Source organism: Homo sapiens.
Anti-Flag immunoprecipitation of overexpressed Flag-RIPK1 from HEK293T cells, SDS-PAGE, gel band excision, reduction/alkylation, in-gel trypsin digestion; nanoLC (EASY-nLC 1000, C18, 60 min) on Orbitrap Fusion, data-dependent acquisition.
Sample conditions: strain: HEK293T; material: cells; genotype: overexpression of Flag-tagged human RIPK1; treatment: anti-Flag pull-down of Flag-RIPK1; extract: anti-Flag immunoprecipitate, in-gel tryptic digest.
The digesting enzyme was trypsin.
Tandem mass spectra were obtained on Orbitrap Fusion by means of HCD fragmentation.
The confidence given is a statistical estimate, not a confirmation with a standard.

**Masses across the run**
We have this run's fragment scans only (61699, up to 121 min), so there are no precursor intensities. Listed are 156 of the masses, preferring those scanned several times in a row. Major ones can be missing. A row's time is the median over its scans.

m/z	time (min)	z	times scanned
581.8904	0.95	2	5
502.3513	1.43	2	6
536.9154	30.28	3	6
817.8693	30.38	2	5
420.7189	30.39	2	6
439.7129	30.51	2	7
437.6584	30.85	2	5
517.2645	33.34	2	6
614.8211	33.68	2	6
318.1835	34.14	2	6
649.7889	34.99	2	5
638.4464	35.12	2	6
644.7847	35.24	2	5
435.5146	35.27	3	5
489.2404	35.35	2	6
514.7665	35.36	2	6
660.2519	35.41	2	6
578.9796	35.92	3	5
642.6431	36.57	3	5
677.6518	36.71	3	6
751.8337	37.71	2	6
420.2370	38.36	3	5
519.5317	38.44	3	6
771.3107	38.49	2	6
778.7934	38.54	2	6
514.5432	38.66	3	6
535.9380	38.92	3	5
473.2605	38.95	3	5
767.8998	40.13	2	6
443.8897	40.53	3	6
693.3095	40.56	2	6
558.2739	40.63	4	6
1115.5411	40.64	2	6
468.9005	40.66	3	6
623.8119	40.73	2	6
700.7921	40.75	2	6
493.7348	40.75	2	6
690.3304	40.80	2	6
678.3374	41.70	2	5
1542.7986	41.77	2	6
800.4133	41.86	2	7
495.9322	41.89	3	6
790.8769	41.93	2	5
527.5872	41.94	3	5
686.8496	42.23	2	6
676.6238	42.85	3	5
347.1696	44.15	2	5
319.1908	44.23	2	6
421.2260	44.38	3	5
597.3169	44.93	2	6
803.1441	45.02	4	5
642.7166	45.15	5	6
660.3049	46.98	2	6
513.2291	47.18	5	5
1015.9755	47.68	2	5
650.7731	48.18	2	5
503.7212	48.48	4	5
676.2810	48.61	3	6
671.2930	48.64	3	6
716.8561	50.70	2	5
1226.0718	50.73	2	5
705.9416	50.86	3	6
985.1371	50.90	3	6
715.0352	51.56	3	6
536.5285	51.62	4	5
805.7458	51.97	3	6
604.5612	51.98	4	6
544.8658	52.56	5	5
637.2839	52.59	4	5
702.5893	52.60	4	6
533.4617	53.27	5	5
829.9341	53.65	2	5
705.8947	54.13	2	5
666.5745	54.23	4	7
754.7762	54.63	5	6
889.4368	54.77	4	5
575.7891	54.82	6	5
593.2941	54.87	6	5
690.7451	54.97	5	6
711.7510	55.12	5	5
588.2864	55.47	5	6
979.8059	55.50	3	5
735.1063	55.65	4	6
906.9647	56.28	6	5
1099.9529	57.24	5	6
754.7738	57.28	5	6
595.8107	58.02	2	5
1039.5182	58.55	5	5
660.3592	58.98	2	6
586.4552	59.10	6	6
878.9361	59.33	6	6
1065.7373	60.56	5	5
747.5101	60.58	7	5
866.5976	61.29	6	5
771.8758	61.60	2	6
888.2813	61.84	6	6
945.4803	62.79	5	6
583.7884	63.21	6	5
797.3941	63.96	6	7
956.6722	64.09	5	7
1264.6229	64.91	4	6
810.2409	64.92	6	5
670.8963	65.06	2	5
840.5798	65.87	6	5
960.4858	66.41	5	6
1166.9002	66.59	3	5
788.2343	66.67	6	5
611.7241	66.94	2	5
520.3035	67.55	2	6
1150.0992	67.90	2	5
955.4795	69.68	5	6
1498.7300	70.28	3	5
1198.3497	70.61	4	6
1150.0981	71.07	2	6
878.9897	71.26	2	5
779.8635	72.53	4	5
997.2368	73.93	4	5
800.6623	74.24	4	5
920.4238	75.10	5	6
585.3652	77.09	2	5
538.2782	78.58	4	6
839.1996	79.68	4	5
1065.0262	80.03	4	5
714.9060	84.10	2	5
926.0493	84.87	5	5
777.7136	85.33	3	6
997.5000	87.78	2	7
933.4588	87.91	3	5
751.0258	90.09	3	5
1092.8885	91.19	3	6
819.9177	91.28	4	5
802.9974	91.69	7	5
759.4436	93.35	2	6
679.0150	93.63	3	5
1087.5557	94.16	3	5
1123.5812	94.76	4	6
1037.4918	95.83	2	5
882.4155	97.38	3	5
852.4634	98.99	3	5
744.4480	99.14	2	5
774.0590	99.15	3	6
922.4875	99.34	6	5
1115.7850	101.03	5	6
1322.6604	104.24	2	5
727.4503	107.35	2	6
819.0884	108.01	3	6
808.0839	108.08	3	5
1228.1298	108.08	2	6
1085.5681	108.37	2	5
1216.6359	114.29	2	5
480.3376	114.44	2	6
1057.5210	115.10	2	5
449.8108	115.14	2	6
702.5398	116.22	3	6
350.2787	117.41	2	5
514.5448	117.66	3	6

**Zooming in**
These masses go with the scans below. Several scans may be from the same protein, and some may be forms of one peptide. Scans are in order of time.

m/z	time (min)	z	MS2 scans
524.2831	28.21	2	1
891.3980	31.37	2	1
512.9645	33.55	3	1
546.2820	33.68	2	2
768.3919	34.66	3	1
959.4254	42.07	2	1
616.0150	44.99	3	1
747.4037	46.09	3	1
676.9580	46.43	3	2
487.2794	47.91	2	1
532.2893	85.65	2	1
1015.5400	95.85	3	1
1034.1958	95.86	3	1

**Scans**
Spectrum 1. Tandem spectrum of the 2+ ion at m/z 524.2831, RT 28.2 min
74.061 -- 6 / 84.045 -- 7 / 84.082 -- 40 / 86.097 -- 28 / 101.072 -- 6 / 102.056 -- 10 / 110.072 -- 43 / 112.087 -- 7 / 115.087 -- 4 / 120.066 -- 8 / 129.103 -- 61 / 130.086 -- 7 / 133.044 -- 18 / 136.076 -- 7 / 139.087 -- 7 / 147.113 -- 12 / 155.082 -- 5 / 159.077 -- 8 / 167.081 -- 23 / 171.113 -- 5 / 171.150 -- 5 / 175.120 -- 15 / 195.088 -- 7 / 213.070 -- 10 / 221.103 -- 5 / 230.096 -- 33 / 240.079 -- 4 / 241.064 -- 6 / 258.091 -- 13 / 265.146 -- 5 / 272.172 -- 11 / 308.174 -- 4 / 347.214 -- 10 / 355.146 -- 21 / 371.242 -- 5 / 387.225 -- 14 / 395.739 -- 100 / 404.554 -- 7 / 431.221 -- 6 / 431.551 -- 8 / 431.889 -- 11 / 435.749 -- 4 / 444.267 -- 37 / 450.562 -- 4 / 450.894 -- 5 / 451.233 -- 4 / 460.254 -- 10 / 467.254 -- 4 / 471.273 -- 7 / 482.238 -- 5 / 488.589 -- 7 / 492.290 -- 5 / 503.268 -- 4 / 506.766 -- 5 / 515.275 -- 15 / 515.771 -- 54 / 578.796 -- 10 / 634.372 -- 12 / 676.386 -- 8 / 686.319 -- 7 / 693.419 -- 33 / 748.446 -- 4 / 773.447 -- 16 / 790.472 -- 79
Fragment matches: y1 +R (175.120); y2 +P (272.172); y6 (693.419); y6^2 (347.214); y7 +P (790.472); y7^2 (395.739); y8^2 +P (444.267); b2 +C(+57.02)P (258.091); b3 +P (355.146); y6-17 (676.386); y7-17 (773.447); y7-17^2 (387.225); y8-17^2 (435.749); b2-18 (240.079); a1 (133.044); a2 (230.096); prec-18^2 (515.275); prec-17^2 (515.771); immonium R-17 (112.087)
Best candidate: C(+57.02)PPPAPRPR [very high]
Source protein: Keratinocyte proline-rich protein (KPRP, Q5T749) (or a close relative), a common contaminant

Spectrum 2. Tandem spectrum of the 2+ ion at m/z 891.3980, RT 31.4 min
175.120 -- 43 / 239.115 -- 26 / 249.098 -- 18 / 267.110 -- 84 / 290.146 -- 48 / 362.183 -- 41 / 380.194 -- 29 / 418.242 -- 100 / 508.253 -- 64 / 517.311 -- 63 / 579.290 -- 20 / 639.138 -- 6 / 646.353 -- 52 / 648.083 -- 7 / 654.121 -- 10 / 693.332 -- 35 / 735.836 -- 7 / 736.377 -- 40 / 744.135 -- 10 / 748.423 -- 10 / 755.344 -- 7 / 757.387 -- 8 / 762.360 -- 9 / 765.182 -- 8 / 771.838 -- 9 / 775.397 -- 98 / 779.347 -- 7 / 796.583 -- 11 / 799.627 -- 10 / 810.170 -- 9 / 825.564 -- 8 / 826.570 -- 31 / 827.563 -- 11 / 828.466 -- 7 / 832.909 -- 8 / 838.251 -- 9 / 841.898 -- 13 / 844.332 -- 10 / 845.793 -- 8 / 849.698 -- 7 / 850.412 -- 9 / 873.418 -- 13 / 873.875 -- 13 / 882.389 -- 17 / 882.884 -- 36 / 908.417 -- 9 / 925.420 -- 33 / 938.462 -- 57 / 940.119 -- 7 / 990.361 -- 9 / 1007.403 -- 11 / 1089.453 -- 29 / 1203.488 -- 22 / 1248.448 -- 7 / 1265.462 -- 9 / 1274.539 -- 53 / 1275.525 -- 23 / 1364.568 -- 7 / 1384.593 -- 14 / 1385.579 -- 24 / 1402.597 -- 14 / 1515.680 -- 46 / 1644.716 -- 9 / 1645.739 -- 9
Fragment matches: y1 +R (175.120); y2 +D (290.146); y3 +K (418.242); y4 +V (517.311); y5 +E (646.353); y6 +E (775.397); y7 +Y (938.462); y8 +C(+47.98) (1089.453); y9 +N (1203.488); y10 +A (1274.539); y11 +Q (1402.597); y12 +L (1515.680); y13 +E (1644.716); b2 +HE (267.110); b3 +L (380.194); b4 +Q (508.253); b5 +A (579.290); b6 +N (693.332); b7 +C(+47.98) (844.332); b8 +Y (1007.403); y6-18 (757.387); y11-18 (1384.593); y11-17 (1385.579); b2-18 (249.098); b3-18 (362.183); b8-17 (990.361); b10-17 (1248.448); a2 (239.115); prec-18^2 (882.389); prec-17^2 (882.884)
Best candidate: HELQANC(+47.98)YEEVKDR [high]
Source protein: Cofilin-1 (CFL1, P23528)

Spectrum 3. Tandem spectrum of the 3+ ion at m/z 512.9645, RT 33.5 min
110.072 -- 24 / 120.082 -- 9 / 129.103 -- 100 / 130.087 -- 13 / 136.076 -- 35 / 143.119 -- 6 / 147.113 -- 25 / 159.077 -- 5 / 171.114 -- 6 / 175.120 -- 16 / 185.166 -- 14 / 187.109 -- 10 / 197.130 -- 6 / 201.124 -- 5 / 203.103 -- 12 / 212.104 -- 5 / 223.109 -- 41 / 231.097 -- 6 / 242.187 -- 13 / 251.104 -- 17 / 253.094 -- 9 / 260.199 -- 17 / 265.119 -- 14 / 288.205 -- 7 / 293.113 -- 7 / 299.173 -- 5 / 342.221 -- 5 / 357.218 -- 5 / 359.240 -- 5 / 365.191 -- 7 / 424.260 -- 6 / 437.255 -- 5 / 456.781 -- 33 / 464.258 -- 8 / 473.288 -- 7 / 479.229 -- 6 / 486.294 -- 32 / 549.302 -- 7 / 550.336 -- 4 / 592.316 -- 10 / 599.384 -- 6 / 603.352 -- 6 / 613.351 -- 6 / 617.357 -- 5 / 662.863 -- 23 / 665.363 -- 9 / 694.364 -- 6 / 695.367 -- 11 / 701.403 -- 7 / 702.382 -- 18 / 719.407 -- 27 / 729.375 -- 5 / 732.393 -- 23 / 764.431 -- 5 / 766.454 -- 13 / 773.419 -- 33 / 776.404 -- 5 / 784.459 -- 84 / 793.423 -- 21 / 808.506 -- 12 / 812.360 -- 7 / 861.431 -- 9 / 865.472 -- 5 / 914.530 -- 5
Fragment matches: y1 +K (147.113); y4 +C(+57.02)TA (479.229); y5 +L (592.316); y6 +H (729.375); y6^2 (365.191); y12^2 (662.863); y13^2 +L (719.407); b8 (808.506); b9^2 +H (473.288); y1-18 (129.103); y1-17 (130.087); y2-17 (201.124); a2 (185.166); a3 (242.187); immonium H (110.072)
Best candidate: VLGRPITAHLC(+57.02)TAK [high]
Source protein: Nuclear prelamin A recognition factor (NARF, Q9UHQ1)
Another precursor seems to contribute: LKGQIPEIK (2+), giving y2 (260.199); y4 (486.294); y5 (599.384); b7 (766.454); y7 (784.459)

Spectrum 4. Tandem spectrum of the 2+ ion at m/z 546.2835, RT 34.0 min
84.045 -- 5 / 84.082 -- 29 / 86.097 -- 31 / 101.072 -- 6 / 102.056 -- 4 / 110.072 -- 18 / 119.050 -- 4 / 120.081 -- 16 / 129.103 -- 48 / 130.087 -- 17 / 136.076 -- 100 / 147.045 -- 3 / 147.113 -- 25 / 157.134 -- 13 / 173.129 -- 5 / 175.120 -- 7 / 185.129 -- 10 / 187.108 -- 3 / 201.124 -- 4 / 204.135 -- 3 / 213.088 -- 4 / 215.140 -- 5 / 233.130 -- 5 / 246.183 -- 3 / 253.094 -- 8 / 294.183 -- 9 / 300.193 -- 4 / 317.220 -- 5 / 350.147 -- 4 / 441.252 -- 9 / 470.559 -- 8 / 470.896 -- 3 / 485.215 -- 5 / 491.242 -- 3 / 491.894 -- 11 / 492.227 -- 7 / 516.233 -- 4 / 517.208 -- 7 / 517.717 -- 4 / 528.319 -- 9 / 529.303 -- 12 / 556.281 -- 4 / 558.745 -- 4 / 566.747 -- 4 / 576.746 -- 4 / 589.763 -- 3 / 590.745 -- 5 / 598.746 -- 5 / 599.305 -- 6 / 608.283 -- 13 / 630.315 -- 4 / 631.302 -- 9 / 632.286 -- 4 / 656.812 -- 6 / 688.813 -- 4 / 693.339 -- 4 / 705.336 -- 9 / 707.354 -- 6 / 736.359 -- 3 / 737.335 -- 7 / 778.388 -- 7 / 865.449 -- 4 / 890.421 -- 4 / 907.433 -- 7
Fragment matches: y1 +R (175.120); y5 (608.283); y6 +V (707.354); y7 +A (778.388); y8 +E (907.433); b2 +AL (185.129); a2 (157.134); immonium E-18 (84.045); immonium L/I (86.097); immonium E (102.056)
Best candidate: ALEAVSSC(+57.02)VR [very high]
Source protein: Methionine--tRNA ligase, mitochondrial (MARS2, Q96GW9)

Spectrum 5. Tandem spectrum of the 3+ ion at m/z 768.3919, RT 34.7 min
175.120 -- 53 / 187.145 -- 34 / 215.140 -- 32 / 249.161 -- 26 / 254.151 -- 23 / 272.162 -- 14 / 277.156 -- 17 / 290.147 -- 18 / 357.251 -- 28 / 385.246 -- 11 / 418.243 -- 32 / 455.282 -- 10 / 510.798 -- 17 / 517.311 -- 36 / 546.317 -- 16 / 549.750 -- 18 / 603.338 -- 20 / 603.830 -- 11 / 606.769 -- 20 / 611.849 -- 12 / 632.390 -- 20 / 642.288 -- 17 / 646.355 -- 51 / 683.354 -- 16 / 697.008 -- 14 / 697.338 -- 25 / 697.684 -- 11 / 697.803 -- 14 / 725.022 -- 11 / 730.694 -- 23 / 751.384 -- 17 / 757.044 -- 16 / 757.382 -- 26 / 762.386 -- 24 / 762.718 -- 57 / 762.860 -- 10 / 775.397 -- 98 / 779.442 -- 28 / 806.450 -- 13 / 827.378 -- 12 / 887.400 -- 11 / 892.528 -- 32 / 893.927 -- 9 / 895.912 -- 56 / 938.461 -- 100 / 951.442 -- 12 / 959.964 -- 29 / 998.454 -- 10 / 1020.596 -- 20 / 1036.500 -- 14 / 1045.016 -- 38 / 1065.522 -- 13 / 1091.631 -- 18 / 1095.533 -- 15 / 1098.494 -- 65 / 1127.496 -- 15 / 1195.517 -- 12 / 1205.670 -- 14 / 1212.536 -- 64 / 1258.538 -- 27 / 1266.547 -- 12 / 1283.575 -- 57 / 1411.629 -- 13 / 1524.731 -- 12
Compared with scan 2, this peptide measures about 521.37 Da heavier. Shared peaks include scan 2's y1, y2, y3, y4, y5, y6 and y7.
Fragment matches: y1 +R (175.120); y2 +D (290.147); y3 +K (418.243); y4 +V (517.311); y5 +E (646.355); y6 +E (775.397); y7 +Y (938.461); y8 +C(+57.02) (1098.494); y8^2 (549.750); y9 +N (1212.536); y9^2 (606.769); y10 +A (1283.575); y10^2 (642.288); y11 +Q (1411.629); y12^2 +L (762.860); y13^2 +E (827.378); y14^2 +H (895.912); y15^2 +K (959.964); y17^2 +GI (1045.016); y17^3 (697.008); y18^2 +T (1095.533); y18^3 (730.694); b2 +LT (215.140); b3 +G (272.162); b4 +I (385.246); b7 +KHE (779.442); b8 +L (892.528); b9 +Q (1020.596); b9^2 (510.798); b10 +A (1091.631); b10^2 (546.317); b11 +N (1205.670); b11^2 (603.338); b12^2 +C(+57.02) (683.354); b15^2 +YEE (893.927); y6-18 (757.382); y9-17 (1195.517); y10-17 (1266.547); y11-17^2 (697.803); y14-17^2 (887.400); y15-17^2 (951.442); y17-17^2 (1036.500); b3-18 (254.151); b6-18 (632.390); a2 (187.145); a4 (357.251); prec-18^3 (762.386); prec-17^3 (762.718); y17^3 iso1 (697.338)
Best candidate: LTGIKHELQANC(+57.02)YEEVKDR [very high]
Source protein: Cofilin-1 (CFL1, P23528)

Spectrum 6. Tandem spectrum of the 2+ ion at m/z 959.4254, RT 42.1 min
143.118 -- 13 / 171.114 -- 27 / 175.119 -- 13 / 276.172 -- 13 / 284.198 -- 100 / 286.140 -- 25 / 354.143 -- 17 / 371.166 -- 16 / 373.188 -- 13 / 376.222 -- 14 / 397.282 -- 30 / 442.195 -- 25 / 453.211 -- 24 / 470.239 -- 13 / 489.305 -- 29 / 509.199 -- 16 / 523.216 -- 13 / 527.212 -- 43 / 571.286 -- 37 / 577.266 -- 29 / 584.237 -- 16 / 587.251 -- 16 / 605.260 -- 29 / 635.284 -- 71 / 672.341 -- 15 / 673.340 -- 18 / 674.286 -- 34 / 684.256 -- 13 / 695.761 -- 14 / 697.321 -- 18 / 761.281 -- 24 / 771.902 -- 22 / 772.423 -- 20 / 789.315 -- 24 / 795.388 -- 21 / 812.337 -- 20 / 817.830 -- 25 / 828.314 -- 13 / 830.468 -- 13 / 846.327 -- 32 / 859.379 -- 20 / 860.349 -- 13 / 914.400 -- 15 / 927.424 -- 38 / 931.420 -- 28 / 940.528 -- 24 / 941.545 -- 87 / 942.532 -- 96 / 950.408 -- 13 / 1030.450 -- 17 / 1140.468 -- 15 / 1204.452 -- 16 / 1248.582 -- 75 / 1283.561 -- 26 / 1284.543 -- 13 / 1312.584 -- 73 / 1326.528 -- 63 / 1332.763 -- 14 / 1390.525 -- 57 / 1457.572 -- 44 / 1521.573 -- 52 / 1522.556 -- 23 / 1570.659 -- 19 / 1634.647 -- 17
Fragment matches: y1 +R (175.119); y5 (635.284); y7 +SH (859.379); y10 +DDD (1204.452); y12 +GE (1390.525); y12^2 (695.761); y13 +M (1521.573); y13^2 (761.281); y14 +I (1634.647); y14^2 (817.830); b2 +GI (171.114); b3 +I (284.198); b4 +I (397.282); b12 (1283.561); y5-64 (571.286); y12-64 (1326.528); y13-64 (1457.572); a2 (143.118); prec-64^2 (927.424); prec-18^2 (950.408)
Best candidate: GIIIMGEDDDSHPSEM(+15.99)R [very high]
Source protein: PITH domain-containing protein 1 (PITHD1, Q9GZP4)
Another precursor seems to contribute: TPENYPNAGLTM(+15.99)NYC(+57.02)R (2+), giving b4 (442.195); b5 (605.260); y8 (1030.450); y11 (1312.584)

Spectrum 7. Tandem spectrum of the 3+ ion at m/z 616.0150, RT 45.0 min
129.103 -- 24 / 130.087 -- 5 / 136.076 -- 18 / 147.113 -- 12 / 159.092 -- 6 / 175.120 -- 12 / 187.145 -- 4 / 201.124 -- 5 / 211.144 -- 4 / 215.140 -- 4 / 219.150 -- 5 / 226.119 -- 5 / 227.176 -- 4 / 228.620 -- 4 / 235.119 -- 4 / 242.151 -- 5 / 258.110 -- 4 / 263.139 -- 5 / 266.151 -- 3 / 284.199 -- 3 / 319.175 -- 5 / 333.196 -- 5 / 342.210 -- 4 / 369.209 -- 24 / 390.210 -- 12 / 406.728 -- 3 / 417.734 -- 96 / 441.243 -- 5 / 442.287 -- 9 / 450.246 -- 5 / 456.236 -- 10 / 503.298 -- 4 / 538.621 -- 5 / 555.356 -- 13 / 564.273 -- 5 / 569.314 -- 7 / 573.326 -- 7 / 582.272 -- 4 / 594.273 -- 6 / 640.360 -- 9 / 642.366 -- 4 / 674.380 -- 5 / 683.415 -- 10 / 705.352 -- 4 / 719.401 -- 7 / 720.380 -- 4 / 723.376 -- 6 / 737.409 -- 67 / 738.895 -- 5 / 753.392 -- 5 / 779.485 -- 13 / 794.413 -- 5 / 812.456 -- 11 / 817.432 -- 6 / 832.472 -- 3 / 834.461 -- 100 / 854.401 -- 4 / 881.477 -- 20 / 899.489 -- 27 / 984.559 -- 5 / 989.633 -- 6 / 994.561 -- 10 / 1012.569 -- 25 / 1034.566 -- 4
Fragment matches: y1 +R (175.120); y3 +GS (319.175); y4 +H (456.236); y4^2 (228.620); y5 +L (569.314); y6 +A (640.360); y7 +P (737.409); y7^2 (369.209); y8 +P (834.461); y8^2 (417.734); y10 +SL (1034.566); b5 (555.356); b6 +Q (683.415); b6^2 (342.210); b7 +E (812.456); b7^2 (406.728); b8 +S (899.489); b8^2 (450.246); b9 +L (1012.569); y7-18 (719.401); y7-17 (720.380); y8-17 (817.432); y15-17^2 (794.413); b8-18 (881.477); b8-18^2 (441.243); b9-18 (994.561); internal SL (201.124); internal LP (211.144); internal LQ (242.151); internal QE (258.110); internal PPA (266.151)
Best candidate: KLEALQESLPPALHGSR [very high]
Source protein: Nuclear prelamin A recognition factor (NARF, Q9UHQ1)

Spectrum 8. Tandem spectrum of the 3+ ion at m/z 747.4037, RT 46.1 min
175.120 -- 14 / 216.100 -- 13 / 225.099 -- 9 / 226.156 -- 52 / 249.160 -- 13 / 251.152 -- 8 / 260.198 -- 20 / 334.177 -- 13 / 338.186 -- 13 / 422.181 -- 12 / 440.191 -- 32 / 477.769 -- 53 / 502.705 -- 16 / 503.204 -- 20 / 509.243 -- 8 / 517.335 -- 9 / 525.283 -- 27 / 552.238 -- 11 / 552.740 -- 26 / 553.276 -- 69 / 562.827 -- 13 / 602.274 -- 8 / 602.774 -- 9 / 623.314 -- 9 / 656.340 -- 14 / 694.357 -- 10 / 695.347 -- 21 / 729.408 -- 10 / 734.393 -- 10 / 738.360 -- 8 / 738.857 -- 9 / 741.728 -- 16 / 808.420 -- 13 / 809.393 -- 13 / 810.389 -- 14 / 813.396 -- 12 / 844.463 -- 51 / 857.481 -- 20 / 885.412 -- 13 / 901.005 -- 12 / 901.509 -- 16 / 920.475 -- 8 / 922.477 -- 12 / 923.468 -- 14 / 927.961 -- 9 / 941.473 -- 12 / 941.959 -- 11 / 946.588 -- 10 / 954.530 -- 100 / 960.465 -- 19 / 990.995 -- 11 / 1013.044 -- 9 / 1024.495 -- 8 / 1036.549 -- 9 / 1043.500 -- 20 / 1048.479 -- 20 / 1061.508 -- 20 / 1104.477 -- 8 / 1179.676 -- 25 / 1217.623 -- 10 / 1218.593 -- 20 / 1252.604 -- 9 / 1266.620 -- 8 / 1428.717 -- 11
Fragment matches: y2 +IK (260.198); y5 +SAV (517.335); y8 +PQD (857.481); y9 +P (954.530); y9^2 (477.769); y11 +PK (1179.676); y15^2 (844.463); y16^2 +L (901.005); y18^2 +SH (1013.044); b2 +SQ (216.100); b4 +SH (440.191); b5 +L (553.276); b7 +PY (813.396); b8 +F (960.465); b9 +T (1061.508); b17^2 (941.473); b18^2 +V (990.995); b4-18 (422.181); b9-18 (1043.500); a5 (525.283); prec-17^3 (741.728); internal SH (225.099); internal PK (226.156); internal HL (251.152); internal SHL (338.186); internal PYFT (509.243); internal PYFTPK (734.393); y16^2 iso1 (901.509)
Best candidate: SQSHLPYFTPKPPQDSAVIK [very high]
Source protein: Pleckstrin homology domain-containing family A member 1 (PLEKHA1, Q9HB21)

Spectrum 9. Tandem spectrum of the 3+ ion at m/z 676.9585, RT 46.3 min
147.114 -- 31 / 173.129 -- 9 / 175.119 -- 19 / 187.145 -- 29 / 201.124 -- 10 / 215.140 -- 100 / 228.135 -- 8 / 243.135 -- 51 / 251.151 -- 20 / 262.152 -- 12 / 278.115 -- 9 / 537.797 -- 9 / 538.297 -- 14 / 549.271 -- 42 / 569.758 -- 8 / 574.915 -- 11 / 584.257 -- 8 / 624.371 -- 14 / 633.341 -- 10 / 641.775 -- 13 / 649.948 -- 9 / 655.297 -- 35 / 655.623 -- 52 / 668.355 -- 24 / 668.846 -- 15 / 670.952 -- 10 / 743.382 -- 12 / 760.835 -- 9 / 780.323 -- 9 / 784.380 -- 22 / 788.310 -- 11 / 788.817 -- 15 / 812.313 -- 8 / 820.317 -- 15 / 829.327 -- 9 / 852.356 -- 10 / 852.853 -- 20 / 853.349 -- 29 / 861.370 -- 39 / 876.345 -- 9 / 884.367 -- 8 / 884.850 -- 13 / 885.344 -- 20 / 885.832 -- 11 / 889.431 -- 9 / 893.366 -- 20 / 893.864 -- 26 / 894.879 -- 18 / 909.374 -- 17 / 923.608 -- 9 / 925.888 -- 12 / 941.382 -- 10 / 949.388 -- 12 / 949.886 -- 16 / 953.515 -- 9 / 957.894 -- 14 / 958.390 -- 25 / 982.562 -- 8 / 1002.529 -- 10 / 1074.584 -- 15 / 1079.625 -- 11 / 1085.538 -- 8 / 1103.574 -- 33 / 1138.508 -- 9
Fragment matches: -
Best candidate: unassigned

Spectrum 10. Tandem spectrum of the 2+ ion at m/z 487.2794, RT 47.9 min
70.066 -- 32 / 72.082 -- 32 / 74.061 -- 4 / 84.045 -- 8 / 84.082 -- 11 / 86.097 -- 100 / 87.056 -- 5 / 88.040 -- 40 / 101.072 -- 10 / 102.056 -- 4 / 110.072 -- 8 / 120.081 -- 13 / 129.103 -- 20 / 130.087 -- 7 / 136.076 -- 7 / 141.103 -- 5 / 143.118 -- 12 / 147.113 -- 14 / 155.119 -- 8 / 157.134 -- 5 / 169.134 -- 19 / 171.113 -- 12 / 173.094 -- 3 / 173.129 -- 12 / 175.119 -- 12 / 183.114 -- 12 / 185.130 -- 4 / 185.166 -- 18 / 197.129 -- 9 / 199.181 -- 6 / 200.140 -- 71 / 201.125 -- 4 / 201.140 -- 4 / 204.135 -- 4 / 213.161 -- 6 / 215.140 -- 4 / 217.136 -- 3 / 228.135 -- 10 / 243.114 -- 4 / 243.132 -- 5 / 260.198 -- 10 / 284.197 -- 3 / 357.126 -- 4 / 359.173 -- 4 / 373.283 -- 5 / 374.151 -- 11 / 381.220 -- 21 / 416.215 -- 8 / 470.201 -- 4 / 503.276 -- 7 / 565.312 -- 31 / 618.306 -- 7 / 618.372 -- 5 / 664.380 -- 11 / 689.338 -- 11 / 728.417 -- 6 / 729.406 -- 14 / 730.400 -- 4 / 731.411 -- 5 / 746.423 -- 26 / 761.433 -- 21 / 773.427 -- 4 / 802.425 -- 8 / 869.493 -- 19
Fragment matches: y1 +K (147.113); y2 +L (260.198); y3 +I (373.283); y5 +NM (618.372); y6 +Q (746.423); b2 +NI (228.135); y1-18 (129.103); y1-17 (130.087); y6-17 (729.406); a1 (87.056); a2 (200.140); internal NMI (359.173); internal QNM (374.151); immonium Q-17 (84.045); immonium K-17 (84.082); immonium L/I (86.097); immonium Q (101.072)
Best candidate: NIQNMILK [very high]
Source protein: Nuclear prelamin A recognition factor (NARF, Q9UHQ1)

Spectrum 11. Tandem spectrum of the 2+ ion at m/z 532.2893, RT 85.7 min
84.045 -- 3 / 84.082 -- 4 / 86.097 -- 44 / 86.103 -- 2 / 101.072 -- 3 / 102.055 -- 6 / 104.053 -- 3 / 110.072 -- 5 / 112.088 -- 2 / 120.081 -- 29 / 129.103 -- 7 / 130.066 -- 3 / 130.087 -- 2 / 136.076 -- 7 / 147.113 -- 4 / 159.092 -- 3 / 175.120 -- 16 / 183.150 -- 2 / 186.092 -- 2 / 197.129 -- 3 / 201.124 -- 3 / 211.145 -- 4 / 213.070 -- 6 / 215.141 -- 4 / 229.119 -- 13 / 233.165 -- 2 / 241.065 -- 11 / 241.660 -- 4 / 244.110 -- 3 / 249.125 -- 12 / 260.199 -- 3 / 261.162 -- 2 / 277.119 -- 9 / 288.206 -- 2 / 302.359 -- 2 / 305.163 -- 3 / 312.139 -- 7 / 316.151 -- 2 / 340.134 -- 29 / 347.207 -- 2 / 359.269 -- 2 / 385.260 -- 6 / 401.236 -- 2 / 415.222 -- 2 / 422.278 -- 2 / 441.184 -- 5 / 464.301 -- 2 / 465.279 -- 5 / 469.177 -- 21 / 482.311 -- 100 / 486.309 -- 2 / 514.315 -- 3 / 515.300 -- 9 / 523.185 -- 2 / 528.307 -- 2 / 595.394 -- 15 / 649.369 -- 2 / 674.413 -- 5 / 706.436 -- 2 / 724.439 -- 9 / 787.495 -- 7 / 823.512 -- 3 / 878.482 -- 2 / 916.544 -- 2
Fragment matches: y1 +R (175.120); y2 +I (288.206); y3 +P (385.260); y4 +P (482.311); y4^2 (241.660); y5 +I (595.394); y6 +E (724.439); y7 +V (823.512); b2 +C(+39.99)P (241.065); b3 +V (340.134); b4 +E (469.177); y4-18 (464.301); y4-17 (465.279); y6-18 (706.436); a2 (213.070); a3 (312.139); a4 (441.184); internal IP-28 (183.150); internal PV (197.129); internal VE-28 (201.124); internal IP (211.145); internal VE (229.119); immonium E-18 (84.045); immonium L/I (86.097); immonium E (102.055); immonium R-17 (112.088)
Best candidate: C(+39.99)PVEIPPIR [moderate]
Source protein: Keratinocyte proline-rich protein (KPRP, Q5T749) (or a close relative), a common contaminant, if the peptide is right

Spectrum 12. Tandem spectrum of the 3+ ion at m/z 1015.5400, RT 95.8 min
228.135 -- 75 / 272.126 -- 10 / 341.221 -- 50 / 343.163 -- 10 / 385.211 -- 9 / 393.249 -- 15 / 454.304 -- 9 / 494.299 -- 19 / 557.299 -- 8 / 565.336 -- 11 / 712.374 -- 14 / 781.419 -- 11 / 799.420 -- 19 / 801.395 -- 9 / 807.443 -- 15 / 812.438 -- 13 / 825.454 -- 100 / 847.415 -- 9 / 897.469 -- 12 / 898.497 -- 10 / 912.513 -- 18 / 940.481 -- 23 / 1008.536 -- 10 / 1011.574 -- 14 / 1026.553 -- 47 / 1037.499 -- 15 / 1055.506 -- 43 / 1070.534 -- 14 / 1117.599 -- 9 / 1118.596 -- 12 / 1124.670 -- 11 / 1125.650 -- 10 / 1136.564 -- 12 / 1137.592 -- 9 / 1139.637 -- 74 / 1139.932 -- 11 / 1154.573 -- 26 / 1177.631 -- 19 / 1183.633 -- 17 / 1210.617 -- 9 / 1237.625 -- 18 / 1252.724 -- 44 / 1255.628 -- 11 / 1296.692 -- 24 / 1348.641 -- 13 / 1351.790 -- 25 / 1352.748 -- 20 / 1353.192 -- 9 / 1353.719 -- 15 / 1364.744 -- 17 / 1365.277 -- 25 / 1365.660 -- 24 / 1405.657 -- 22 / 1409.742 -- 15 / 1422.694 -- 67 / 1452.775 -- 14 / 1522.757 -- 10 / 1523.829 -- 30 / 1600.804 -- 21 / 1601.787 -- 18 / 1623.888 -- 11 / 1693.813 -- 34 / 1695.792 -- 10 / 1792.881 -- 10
Fragment matches: y3 +FVK (393.249); y4 +T (494.299); y5 +A (565.336); y7 +PY (825.454); y8 +D (940.481); y9 +D (1055.506); y10 +V (1154.573); y11 +T(-18.01) (1237.625); y12 +Q (1365.660); y13 +G (1422.694); y16 +GDV (1693.813); y16^2 (847.415); y17 +V (1792.881); b2 +NI (228.135); b3 +I (341.221); b4 +L (454.304); b9 (1026.553); b10 +I (1139.637); b11 +L (1252.724); b12 +V (1351.790); b14 +GD (1523.829); y7-18 (807.443); y9-18 (1037.499); y10-18 (1136.564); y12-17 (1348.641); y13-17 (1405.657); b9-18 (1008.536); internal VGD (272.126); internal LVGD (385.211)
Best candidate: NIILEEGKEILVGDVGQT(-18.01)VDDPYATFVK [moderate] or NIILEEGKEILVGDVGQTVD(-18.01)DPYATFVK [very low]
Source protein: Cofilin-1 (CFL1, P23528)

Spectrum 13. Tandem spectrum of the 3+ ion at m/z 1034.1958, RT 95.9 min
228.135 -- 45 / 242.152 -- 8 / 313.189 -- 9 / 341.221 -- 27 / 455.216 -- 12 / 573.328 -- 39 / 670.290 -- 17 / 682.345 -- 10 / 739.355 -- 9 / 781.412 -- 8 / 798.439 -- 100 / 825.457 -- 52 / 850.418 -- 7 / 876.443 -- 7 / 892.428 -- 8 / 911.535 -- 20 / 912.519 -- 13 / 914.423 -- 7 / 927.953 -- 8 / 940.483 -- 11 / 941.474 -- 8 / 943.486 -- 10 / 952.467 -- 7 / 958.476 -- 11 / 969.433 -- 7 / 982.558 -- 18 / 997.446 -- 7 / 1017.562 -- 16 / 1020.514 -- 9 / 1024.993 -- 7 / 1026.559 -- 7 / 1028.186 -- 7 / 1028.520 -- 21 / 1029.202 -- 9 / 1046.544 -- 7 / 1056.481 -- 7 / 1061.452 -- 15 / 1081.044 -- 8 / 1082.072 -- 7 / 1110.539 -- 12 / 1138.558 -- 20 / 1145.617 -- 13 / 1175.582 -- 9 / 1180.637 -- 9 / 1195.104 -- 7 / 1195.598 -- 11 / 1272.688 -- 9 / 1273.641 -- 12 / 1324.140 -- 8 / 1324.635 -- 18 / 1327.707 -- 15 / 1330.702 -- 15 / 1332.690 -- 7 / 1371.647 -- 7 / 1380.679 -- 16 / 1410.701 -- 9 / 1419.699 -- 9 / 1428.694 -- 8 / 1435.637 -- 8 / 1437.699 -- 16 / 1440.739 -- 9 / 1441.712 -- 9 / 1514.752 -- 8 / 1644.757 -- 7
Fragment matches: y7 (825.457); y8 +D (940.483); y22^2 (1195.104); y24^2 +EE (1324.140); y25^2 +L (1380.679); b2 +NI (228.135); b3 +I (341.221); b9 (1026.559); b14^2 (781.412); b20^2 (1081.044); b21^2 +D (1138.558); y26-17^2 (1428.694); b26-17^2 (1419.699); prec-18^3 (1028.186); prec-17^3 (1028.520); y22^2 iso1 (1195.598); y24^2 iso1 (1324.635)
Best candidate: NIILEEGKEILVGDVGQTVDDPYATFVK + a potassium ion in place of a proton (+37.956 Da) (site open) [low]
Source protein: Cofilin-1 (CFL1, P23528), if the peptide is right

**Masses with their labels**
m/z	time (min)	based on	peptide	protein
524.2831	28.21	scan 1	C(+57.02)PPPAPRPR	KPRP (or a close relative), a contaminant
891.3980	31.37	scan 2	HELQANC(+47.98)YEEVKDR	CFL1
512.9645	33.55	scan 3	VLGRPITAHLC(+57.02)TAK	NARF
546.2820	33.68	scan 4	ALEAVSSC(+57.02)VR	MARS2
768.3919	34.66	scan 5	LTGIKHELQANC(+57.02)YEEVKDR	CFL1
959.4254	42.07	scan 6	GIIIMGEDDDSHPSEM(+15.99)R	PITHD1
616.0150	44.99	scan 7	KLEALQESLPPALHGSR	NARF
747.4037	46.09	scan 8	SQSHLPYFTPKPPQDSAVIK	PLEKHA1
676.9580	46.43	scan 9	unknown	-
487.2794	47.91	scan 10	NIQNMILK	NARF
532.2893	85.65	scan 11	C(+39.99)PVEIPPIR (uncertain)	KPRP (or a close relative), a contaminant, if the peptide is right
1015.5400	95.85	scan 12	NIILEEGKEILVGDVGQT(-18.01)VDDPYATFVK (site uncertain)	CFL1
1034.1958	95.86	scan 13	NIILEEGKEILVGDVGQTVDDPYATFVK, carrying a potassium ion in place of a proton (+37.956 Da) at an undetermined site (only a guess)	CFL1, if the peptide is right

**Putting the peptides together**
- Scans 2, 5 and 12: 3 peptides of Cofilin-1 (CFL1, P23528). These scans cover residues 46-73 and 128-146 of its 166 residues. Scan 13 may belong here too.
- Scans 3, 7 and 10: 3 peptides of Nuclear prelamin A recognition factor (NARF, Q9UHQ1). These scans cover residues 182-195, 232-248 and 351-358 of its 456 residues.